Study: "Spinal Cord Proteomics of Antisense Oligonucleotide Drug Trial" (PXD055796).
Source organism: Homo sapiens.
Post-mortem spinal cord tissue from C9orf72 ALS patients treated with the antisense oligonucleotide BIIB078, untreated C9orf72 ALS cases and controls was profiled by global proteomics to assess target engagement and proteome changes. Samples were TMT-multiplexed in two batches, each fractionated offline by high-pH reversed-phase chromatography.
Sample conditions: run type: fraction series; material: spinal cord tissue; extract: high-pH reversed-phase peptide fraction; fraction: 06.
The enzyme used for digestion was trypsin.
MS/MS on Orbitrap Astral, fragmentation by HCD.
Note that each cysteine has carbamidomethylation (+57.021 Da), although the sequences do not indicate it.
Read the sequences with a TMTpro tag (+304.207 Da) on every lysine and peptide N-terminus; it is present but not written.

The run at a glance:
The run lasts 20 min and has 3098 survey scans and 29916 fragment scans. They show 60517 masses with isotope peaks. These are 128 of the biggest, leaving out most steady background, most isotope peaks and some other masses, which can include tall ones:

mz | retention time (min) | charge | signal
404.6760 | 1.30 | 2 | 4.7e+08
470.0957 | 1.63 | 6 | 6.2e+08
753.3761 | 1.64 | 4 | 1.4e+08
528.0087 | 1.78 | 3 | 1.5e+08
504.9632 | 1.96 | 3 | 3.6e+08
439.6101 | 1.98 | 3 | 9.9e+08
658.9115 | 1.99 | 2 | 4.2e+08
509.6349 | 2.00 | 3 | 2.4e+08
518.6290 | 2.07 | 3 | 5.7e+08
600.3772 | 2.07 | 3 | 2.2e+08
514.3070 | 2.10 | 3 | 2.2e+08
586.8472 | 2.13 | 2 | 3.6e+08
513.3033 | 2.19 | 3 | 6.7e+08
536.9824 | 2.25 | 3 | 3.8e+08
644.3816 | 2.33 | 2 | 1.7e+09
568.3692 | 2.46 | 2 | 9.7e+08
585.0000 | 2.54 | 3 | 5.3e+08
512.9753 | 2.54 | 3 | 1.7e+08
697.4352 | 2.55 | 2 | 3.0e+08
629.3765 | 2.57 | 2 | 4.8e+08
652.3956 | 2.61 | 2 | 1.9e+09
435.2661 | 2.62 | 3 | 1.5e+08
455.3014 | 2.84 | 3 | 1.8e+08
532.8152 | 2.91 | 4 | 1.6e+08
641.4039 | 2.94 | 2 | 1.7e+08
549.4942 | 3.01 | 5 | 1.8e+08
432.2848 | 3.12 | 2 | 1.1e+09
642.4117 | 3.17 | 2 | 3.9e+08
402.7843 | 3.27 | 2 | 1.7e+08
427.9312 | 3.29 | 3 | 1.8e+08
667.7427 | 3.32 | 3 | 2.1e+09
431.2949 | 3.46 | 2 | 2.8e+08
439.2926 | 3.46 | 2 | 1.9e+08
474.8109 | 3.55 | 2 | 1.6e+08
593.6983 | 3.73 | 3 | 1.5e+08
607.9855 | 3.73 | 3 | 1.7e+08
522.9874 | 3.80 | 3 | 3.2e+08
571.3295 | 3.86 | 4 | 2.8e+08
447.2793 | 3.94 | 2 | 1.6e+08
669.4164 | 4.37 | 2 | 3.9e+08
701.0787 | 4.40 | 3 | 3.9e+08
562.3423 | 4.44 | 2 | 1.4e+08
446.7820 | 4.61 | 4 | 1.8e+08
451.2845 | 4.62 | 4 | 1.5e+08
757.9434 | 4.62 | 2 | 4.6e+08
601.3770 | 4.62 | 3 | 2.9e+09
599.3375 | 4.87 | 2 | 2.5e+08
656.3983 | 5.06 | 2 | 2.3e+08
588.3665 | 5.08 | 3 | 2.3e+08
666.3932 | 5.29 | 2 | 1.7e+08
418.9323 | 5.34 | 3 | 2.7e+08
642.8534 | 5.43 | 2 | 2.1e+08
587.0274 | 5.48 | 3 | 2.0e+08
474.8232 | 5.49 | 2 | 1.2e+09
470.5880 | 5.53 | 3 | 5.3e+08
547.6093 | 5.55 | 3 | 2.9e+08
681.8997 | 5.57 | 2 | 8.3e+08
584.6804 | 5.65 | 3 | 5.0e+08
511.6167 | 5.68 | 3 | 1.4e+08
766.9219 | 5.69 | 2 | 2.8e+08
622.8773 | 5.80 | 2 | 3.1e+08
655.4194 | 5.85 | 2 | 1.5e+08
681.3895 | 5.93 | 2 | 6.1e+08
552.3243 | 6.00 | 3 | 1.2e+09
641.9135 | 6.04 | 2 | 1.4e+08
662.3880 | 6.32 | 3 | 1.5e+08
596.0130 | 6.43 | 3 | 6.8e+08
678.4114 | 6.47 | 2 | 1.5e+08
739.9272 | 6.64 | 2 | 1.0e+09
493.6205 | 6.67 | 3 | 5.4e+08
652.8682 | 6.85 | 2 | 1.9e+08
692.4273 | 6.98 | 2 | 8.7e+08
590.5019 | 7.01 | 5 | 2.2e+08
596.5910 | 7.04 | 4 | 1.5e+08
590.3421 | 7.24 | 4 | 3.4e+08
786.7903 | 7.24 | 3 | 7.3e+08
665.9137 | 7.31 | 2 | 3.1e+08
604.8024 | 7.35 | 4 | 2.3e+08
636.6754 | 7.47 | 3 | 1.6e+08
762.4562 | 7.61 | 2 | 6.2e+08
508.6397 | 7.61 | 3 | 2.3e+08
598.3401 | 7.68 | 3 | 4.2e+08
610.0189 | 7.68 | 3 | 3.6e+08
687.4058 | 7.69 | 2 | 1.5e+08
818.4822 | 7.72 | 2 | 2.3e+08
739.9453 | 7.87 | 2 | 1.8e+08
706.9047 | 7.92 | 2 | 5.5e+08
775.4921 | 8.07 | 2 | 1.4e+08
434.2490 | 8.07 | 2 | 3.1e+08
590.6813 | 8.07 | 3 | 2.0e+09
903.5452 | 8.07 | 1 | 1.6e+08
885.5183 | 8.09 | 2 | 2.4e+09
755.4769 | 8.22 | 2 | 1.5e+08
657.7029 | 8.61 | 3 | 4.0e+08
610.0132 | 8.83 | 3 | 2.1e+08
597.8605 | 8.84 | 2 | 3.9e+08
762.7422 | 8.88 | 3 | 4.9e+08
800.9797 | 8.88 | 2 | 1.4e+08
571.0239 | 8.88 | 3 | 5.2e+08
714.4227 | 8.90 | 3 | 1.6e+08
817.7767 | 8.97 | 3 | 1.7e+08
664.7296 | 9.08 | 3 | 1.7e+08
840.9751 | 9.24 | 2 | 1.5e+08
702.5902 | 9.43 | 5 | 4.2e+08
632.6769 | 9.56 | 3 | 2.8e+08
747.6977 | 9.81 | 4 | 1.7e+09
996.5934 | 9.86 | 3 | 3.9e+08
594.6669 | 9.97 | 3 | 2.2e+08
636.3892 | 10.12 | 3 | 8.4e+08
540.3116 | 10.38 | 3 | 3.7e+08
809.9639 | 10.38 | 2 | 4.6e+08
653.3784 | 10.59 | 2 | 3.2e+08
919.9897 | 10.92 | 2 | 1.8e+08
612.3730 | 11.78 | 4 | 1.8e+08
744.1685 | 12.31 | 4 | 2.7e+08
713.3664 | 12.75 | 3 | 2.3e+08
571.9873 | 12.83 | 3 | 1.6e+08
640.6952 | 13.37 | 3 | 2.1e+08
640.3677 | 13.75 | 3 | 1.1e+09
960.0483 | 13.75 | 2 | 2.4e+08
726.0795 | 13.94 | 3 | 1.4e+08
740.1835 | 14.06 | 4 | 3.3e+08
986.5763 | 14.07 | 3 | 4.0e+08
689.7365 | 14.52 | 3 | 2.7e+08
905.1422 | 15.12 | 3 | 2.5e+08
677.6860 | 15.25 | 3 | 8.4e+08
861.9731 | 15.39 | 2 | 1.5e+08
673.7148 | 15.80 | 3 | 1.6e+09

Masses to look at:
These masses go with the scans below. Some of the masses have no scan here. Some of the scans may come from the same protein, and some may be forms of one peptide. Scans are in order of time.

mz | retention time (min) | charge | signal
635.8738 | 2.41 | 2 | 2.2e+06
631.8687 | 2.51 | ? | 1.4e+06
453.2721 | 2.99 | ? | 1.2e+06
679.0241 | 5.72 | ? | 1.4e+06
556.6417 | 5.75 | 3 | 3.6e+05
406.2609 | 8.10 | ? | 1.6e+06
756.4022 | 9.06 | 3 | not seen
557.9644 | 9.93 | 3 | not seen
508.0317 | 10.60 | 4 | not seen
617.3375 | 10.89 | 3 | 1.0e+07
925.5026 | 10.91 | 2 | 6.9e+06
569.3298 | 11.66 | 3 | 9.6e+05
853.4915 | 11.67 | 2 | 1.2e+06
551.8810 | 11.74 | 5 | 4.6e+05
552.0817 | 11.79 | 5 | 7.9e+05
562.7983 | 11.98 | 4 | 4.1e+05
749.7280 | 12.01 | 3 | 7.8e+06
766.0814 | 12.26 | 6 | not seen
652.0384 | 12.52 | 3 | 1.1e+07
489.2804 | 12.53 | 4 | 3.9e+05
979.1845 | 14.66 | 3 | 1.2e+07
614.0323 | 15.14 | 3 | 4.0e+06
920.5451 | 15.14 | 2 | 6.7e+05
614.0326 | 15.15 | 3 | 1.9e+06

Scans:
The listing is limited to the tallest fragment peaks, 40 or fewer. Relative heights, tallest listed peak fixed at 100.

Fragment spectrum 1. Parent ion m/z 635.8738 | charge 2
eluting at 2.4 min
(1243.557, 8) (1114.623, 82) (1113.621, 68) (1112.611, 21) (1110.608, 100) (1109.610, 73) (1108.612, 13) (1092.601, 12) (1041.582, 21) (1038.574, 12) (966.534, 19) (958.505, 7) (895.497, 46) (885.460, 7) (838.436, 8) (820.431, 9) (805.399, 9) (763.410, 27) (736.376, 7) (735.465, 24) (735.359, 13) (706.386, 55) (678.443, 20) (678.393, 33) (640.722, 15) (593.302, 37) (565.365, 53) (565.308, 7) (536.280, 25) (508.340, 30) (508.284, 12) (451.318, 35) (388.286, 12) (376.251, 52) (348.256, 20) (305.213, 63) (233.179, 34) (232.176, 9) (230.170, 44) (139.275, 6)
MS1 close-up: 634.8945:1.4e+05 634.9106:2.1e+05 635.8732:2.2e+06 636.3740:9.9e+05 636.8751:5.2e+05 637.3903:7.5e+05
Hits:
1. ACGLGGK, 99%
Source protein: Importin-5 (IPO5, O00410) (or a close relative)
Fragment annotation: tag ion 305.21, b4 706.39, y3 565.37, b1 376.25, y6 895.50, b3 593.30, y1 451.32, a4 678.39, y2 508.34, b5 763.41, b2 536.28, y5 735.47, a1 348.26, y4 678.44, a2 508.28, b6 820.43, a3 565.31

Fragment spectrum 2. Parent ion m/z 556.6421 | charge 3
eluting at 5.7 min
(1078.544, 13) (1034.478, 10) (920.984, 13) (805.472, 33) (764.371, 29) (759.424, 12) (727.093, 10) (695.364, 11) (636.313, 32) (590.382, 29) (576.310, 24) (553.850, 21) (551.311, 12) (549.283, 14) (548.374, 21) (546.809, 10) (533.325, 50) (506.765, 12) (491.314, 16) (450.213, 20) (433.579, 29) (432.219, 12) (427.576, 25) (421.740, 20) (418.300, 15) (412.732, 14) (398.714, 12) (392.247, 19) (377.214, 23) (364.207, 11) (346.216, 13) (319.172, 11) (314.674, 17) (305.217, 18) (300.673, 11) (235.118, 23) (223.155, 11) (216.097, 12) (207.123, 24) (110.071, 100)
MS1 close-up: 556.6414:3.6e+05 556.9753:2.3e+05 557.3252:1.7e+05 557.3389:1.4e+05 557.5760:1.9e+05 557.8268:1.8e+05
Hits:
1. SVVTGGVQSVMGSR, 99%
Source protein: Perilipin-3 (PLIN3, O60664)
Fragment annotation: b6 805.47, y6 636.31, y7 764.37, b3 590.38, y4 450.21, b1 392.25, tag ion 305.22, b2 491.31, y5 549.28, y8++ 432.22, internal TGG 216.10, y3 319.17

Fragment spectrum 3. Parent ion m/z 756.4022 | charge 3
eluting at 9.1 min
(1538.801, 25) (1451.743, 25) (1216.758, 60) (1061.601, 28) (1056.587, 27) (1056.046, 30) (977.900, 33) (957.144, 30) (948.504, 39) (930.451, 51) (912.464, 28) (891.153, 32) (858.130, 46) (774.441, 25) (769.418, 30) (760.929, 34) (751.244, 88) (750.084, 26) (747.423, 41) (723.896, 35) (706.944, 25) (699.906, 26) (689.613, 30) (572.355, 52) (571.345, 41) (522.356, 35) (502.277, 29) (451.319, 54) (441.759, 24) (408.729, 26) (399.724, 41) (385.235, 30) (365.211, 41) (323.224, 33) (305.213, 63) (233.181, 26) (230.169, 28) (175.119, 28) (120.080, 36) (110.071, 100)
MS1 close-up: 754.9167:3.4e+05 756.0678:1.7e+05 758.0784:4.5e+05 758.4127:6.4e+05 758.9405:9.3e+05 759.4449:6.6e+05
Hits:
1. SSIHSFQDLSSSILAQSR, 75%
Source protein: Perilipin-3 (PLIN3, O60664), if the peptide is right
Fragment annotation: imm. H 110.07, tag ion 305.21, b4++ 365.21, b5-H2O++ 399.72, y9 948.50, imm. F 120.08, y10 1061.60, y1 175.12, b5++ 408.73, y7 774.44, y14 1538.80, y13 1451.74

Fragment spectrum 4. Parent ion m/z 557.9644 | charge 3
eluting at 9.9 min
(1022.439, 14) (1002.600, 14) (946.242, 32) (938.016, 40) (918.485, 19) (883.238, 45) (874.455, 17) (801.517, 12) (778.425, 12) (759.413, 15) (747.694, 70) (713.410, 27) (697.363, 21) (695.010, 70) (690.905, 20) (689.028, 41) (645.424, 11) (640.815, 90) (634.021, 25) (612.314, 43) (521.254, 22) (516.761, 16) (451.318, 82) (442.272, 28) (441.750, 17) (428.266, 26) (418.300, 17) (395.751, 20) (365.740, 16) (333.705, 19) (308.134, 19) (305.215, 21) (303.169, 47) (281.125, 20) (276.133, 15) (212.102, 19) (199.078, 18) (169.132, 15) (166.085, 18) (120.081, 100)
Hits:
1. HYFQNTQGLIF, 99%
Source protein: ADP-ribosylation factor 5 (ARF5, P84085) (or a close relative)
Fragment annotation: imm. F 120.08, b8++ 640.82, b2++ 303.17, b7++ 612.31, b1 442.27, b9++ 697.36, tag ion 305.22, y1 166.09

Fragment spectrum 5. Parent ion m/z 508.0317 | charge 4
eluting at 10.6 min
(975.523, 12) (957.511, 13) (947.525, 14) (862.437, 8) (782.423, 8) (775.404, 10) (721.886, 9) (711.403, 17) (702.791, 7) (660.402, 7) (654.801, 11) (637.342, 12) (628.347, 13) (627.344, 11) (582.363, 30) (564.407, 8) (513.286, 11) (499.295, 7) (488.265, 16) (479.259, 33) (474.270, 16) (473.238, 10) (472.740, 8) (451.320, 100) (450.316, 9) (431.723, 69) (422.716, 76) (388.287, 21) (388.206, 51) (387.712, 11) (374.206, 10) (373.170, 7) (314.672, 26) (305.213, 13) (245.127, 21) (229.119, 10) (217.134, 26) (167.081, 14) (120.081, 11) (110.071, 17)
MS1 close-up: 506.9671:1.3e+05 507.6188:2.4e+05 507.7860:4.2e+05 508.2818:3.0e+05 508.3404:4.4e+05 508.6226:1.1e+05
Hits:
1. GHEFSIPFVEMK, 99%
Source protein: Tenascin-R (TNR, Q92752)
Fragment annotation: y1 451.32, b5-H2O++ 422.72, b5++ 431.72, b4++ 388.21, b6-H2O++ 479.26, y2 582.36, b3++ 314.67, internal PF-CO 217.13, internal PF 245.13, y3 711.40, imm. H 110.07, b6++ 488.27, a6 947.53, tag ion 305.21, b6-H2O 957.51, b6 975.52, imm. F 120.08, internal PFVE 473.24, b4 775.40, internal VE 229.12, b5 862.44, b2 499.30

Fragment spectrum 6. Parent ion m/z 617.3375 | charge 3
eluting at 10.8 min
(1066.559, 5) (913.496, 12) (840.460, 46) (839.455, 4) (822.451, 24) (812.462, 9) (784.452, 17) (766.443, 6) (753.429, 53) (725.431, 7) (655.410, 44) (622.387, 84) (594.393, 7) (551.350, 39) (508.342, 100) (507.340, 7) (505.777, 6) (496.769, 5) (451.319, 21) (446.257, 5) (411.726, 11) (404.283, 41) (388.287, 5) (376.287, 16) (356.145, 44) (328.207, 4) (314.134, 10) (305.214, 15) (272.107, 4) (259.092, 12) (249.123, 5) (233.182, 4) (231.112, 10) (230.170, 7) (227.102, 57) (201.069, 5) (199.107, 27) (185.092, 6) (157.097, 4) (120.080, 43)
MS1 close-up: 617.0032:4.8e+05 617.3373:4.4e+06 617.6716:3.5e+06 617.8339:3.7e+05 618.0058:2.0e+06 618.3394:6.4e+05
Hits:
1. VFAMSPEEFGK, 99%
Source protein: Dematin (DMTN, Q08495)
Fragment annotation: y2 508.34, b3 622.39, internal PE 227.10, b4 753.43, b5 840.46, y3 655.41, internal PEE 356.15, imm. F 120.08, b1 404.28, b2 551.35, internal PE-CO 199.11, b5-H2O 822.45, y1 451.32, y4 784.45, a1 376.29, tag ion 305.21, internal EE 259.09, y5 913.50, internal SPE 314.13, a5 812.46, a3 594.39, a4 725.43, y6++ 505.78, internal SP 185.09, y4-H2O 766.44, b7 1066.56, y6-H2O++ 496.77, y3++ 328.21, internal SP-CO 157.10

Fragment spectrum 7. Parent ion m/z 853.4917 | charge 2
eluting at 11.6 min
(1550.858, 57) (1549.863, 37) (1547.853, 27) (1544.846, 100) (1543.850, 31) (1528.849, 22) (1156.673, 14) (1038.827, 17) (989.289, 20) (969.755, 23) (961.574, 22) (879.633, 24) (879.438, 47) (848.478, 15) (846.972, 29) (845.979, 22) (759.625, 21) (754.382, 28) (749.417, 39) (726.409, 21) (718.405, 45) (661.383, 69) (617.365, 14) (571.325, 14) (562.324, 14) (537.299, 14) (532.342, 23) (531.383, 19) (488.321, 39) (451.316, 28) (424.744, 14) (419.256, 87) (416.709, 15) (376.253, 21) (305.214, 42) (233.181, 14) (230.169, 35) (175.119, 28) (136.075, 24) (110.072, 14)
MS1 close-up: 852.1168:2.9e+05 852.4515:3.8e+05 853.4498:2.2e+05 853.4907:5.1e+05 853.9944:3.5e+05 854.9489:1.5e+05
Hits:
1. ASSAQVLQELLSR, 99%
Source protein: Tenascin-R (TNR, Q92752)
Fragment annotation: tag ion 305.21, y4 488.32, b5 749.42, y1 175.12, b7 961.57, b1 376.25, b6 848.48, y5 617.37, y10 1156.67

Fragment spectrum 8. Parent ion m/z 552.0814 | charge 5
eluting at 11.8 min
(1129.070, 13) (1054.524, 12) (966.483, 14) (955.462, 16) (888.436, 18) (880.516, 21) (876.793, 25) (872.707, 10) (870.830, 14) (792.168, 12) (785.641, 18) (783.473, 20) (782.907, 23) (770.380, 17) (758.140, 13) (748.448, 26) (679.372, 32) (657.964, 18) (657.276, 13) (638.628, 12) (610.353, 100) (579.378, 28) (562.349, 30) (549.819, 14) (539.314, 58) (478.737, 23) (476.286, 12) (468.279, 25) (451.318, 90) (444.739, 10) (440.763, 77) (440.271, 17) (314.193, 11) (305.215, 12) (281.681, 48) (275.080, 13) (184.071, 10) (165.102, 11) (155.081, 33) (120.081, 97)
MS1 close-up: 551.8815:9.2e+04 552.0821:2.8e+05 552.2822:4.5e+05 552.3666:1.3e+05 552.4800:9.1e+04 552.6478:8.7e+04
Hits:
1. YAACNAVGQMATDFAPGFQK as its M+1 isotope, 99%
Source protein: Importin-5 (IPO5, O00410)
Fragment annotation: b3 610.35, imm. F 120.08, y1 451.32, y5++ 440.76, b2 539.31, y2-NH3++ 281.68, internal PG 155.08, y2-NH3 562.35, y2 579.38, b1 468.28, y5 880.52, y4 783.47, b4 770.38, b6 955.46, y7++ 549.82, internal CN 275.08, y6++ 476.29, tag ion 305.22, b7 1054.52

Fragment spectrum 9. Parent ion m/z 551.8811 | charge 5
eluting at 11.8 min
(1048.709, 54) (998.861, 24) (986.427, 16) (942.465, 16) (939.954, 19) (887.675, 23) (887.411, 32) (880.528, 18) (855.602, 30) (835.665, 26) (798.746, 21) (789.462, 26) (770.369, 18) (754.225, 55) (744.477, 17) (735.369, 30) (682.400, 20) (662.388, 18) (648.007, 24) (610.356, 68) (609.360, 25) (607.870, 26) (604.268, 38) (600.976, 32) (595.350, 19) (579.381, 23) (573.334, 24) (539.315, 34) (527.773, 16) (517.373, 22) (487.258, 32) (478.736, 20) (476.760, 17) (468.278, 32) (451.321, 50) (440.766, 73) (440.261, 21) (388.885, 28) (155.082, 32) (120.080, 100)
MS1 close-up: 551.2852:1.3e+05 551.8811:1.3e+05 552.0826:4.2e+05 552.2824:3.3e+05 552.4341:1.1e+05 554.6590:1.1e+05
Hits:
1. YAACNAVGQMATDFAPGFQK, 90%
Source protein: Importin-5 (IPO5, O00410)
Fragment annotation: imm. F 120.08, y5++ 440.77, b3 610.36, y1 451.32, b2 539.32, b1 468.28, y2 579.38, b4 770.37, y5 880.53

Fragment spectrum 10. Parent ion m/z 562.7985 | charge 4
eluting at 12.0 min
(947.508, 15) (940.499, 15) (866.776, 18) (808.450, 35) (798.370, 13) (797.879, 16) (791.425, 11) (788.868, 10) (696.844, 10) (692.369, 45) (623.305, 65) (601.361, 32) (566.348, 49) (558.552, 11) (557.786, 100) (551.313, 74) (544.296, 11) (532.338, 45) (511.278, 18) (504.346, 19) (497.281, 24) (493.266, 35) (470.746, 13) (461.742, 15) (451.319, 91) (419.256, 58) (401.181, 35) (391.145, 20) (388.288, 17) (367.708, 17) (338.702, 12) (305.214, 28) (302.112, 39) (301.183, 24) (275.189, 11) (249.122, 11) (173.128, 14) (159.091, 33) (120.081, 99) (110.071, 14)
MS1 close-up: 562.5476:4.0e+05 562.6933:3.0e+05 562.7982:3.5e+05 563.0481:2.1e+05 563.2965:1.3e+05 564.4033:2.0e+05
Hits:
1. NICFTVWDVGGQDK as its M+1 isotope, 99%
Source protein: ADP-ribosylation factor 5 (ARF5, P84085)
Fragment annotation: imm. F 120.08, y1 451.32, b1 419.26, y2 566.35, b2 532.34, b3 692.37, internal WD 302.11, y5 808.45, internal VWD 401.18, imm. W 159.09, tag ion 305.21, a2 504.35, y4-NH3++ 367.71, b5 940.50, y3-H2O++ 338.70, y5-NH3 791.43, internal FT 249.12

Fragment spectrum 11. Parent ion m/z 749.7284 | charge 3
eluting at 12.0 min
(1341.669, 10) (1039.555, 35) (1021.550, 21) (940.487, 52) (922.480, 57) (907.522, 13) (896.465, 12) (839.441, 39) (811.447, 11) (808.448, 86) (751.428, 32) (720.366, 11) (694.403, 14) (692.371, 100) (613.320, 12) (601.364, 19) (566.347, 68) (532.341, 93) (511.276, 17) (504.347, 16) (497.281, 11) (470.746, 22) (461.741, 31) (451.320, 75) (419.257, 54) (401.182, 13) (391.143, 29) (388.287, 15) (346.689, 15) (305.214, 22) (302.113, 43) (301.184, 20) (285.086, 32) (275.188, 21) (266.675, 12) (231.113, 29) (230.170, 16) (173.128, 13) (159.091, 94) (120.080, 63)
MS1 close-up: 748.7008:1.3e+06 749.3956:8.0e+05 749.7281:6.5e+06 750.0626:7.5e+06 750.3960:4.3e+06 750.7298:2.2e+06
Hits:
1. NICFTVWDVGGQDK, 99%
Source protein: ADP-ribosylation factor 5 (ARF5, P84085)
Fragment annotation: b3 692.37, imm. W 159.09, b2 532.34, y5 808.45, y1 451.32, y2 566.35, imm. F 120.08, b5-H2O 922.48, b1 419.26, b5 940.49, internal WD 302.11, b4 839.44, b6 1039.56, y4 751.43, tag ion 305.21, b6-H2O 1021.55, a2 504.35, y3 694.40, internal VWD 401.18, y6 907.52, a4 811.45

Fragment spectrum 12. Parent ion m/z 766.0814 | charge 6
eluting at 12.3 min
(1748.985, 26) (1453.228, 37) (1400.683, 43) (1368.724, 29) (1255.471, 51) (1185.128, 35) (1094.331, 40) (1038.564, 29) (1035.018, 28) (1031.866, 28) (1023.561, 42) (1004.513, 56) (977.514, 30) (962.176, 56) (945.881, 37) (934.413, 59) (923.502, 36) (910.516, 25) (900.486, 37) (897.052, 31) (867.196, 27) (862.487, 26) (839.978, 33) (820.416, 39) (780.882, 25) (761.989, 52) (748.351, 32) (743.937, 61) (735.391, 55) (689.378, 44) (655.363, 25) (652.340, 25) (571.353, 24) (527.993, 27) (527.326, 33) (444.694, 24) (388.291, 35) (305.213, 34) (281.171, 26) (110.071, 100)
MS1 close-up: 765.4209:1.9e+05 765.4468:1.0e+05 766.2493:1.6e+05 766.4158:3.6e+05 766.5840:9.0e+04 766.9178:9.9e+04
Hits:
1. TAPDLLPHKPLPASAYIEDGRFDLSMPHVQDPSLVR, 60%
Source protein: Receptor-type tyrosine-protein phosphatase F (PTPRF, P10586), if the peptide is right
Fragment annotation: imm. H 110.07, b4 689.38, y25++ 1400.68, tag ion 305.21, y17++ 977.51, b23+++ 1038.56, y18++ 1035.02, b9+++ 527.99, y5 571.35

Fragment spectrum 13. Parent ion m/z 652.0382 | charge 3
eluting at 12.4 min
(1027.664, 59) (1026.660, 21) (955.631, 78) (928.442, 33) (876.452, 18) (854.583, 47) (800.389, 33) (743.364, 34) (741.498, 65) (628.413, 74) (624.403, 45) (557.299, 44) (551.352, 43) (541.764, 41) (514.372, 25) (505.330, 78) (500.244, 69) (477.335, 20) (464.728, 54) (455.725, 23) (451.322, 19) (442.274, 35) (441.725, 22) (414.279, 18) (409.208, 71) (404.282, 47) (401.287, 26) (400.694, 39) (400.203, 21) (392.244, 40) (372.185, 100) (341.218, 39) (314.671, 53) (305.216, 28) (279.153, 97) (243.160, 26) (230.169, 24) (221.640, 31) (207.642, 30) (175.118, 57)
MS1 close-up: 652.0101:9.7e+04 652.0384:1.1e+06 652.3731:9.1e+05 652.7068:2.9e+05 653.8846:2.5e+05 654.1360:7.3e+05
Hits:
1. HDADGQATLLNLLLR, 99%
Source protein: 26S proteasome non-ATPase regulatory subunit 3 (PSMD3, O43242)
Fragment annotation: b4++ 372.19, b2++ 279.15, y9-NH3++ 505.33, y8 955.63, y5 628.41, b7++ 500.24, y6 741.50, y1 175.12, b6++ 464.73, b3++ 314.67, y7 854.58, b2 557.30, b8-H2O++ 541.76, internal LLN 341.22, b5++ 400.69, b1 442.27, b4 743.36, b5 800.39, b6 928.44, b1++ 221.64, tag ion 305.22, y3 401.29, y4 514.37, b6-H2O++ 455.73, y9 1026.66, a1 414.28

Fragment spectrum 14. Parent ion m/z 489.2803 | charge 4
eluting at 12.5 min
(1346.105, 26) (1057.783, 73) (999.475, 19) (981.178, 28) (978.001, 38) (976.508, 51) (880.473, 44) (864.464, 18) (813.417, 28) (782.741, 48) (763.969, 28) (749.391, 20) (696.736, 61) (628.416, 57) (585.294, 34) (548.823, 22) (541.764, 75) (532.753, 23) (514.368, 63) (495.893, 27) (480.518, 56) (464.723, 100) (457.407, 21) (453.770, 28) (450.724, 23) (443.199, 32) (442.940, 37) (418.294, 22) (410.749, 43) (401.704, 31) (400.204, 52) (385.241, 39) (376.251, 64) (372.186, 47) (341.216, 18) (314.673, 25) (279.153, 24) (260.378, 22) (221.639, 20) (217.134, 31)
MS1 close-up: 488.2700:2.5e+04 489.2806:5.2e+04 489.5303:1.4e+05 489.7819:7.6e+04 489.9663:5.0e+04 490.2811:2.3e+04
Same neutral mass as scan 13, at another charge and at about the same time. Recurring here: scan 13's b1++, b2++, b3++, b4++, b6++, y4 and y5.
Hits:
1. HDADGQATLLNLLLR, 99%
Source protein: 26S proteasome non-ATPase regulatory subunit 3 (PSMD3, O43242)
Fragment annotation: b6++ 464.72, b8-H2O++ 541.76, y4 514.37, y5 628.42, b4++ 372.19, b3++ 314.67, b2++ 279.15, b1++ 221.64, b7 999.48, internal LLN 341.22

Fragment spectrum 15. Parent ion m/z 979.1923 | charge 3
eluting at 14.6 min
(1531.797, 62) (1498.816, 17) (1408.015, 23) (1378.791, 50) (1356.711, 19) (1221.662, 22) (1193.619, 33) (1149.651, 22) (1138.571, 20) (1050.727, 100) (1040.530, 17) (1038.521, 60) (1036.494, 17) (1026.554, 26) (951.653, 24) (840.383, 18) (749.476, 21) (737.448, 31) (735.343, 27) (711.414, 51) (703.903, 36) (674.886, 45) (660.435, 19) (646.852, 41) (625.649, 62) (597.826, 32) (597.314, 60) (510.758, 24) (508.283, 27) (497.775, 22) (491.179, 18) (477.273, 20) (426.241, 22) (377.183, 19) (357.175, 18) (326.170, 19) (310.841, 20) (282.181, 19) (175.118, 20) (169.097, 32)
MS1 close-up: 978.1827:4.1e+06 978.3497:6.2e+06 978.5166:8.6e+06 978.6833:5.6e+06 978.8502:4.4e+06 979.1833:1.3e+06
Hits:
1. FRENVQDVLPALPNPDDYFLLR, 90%
Source protein: SEC14-like protein 2 (SEC14L2, O76054) (or a close relative)
Fragment annotation: b7++ 597.31, y8 1038.52, y5 711.41, b8++ 646.85, b7 1193.62, y8-H2O++ 510.76, b4++ 426.24, y1 175.12, internal LPA 282.18, internal PDDY 491.18

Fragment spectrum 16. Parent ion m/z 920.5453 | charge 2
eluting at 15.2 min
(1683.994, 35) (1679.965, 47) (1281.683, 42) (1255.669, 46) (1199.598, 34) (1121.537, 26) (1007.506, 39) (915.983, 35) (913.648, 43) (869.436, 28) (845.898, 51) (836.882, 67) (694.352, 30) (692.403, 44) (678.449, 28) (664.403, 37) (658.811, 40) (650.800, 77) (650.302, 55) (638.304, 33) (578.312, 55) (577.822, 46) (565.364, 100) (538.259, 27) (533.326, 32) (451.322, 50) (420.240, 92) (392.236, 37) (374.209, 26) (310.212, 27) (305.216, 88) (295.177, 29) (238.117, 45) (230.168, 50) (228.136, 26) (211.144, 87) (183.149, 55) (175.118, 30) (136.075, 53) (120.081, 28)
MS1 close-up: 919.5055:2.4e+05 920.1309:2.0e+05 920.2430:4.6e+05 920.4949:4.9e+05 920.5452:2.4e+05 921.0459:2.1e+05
Hits:
1. DLHLLEEIALTLR, 90%
Source protein: Utrophin (UTRN, P46939)
Fragment annotation: b1 420.24, tag ion 305.22, b7++ 577.82, b2 533.33, y1 175.12

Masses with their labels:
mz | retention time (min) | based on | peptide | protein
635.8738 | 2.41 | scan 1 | ACGLGGK | IPO5 (or a close relative)
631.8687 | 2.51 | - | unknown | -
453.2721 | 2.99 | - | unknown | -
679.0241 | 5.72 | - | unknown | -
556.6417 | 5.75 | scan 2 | SVVTGGVQSVMGSR | PLIN3
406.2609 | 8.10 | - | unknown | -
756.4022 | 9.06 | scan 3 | SSIHSFQDLSSSILAQSR (uncertain) | PLIN3, if the peptide is right
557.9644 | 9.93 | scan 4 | HYFQNTQGLIF | ARF5 (or a close relative)
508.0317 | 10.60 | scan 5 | GHEFSIPFVEMK | TNR
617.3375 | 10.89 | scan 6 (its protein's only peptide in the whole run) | VFAMSPEEFGK | DMTN (rests on one peptide)
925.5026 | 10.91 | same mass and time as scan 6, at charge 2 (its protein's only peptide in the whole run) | VFAMSPEEFGK | DMTN (rests on one peptide)
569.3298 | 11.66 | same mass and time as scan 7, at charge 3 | ASSAQVLQELLSR | TNR
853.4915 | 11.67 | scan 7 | ASSAQVLQELLSR | TNR
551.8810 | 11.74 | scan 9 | YAACNAVGQMATDFAPGFQK | IPO5
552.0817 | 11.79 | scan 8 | YAACNAVGQMATDFAPGFQK as its M+1 isotope | IPO5
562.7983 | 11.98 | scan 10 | NICFTVWDVGGQDK as its M+1 isotope | ARF5
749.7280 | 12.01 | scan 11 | NICFTVWDVGGQDK | ARF5
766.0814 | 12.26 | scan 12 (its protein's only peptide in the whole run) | TAPDLLPHKPLPASAYIEDGRFDLSMPHVQDPSLVR (uncertain) | PTPRF, if the peptide is right (rests on one peptide)
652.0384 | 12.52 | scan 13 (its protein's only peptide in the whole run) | HDADGQATLLNLLLR | PSMD3 (rests on one peptide)
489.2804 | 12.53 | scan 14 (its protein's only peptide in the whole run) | HDADGQATLLNLLLR | PSMD3 (rests on one peptide)
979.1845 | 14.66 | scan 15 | FRENVQDVLPALPNPDDYFLLR | SEC14L2 (or a close relative)
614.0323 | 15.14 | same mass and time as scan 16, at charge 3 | DLHLLEEIALTLR | UTRN
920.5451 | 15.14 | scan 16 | DLHLLEEIALTLR | UTRN
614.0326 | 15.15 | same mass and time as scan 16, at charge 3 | DLHLLEEIALTLR | UTRN

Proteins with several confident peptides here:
- Scans 1, 8 and 9: 2 peptides of Importin-5 (IPO5, O00410). These scans cover residues 347-353 and 417-436 of its 1097 residues. 1 of the peptides could also come from a close relative.
- Scans 4, 10 and 11: 2 peptides of ADP-ribosylation factor 5 (ARF5, P84085). These scans cover residues 60-73 and 80-90 of its 180 residues. 1 of the peptides could also come from a close relative.
- Scans 5 and 7: 2 peptides of Tenascin-R (TNR, Q92752). These scans cover residues 128-140 and 1328-1339 of its 1358 residues.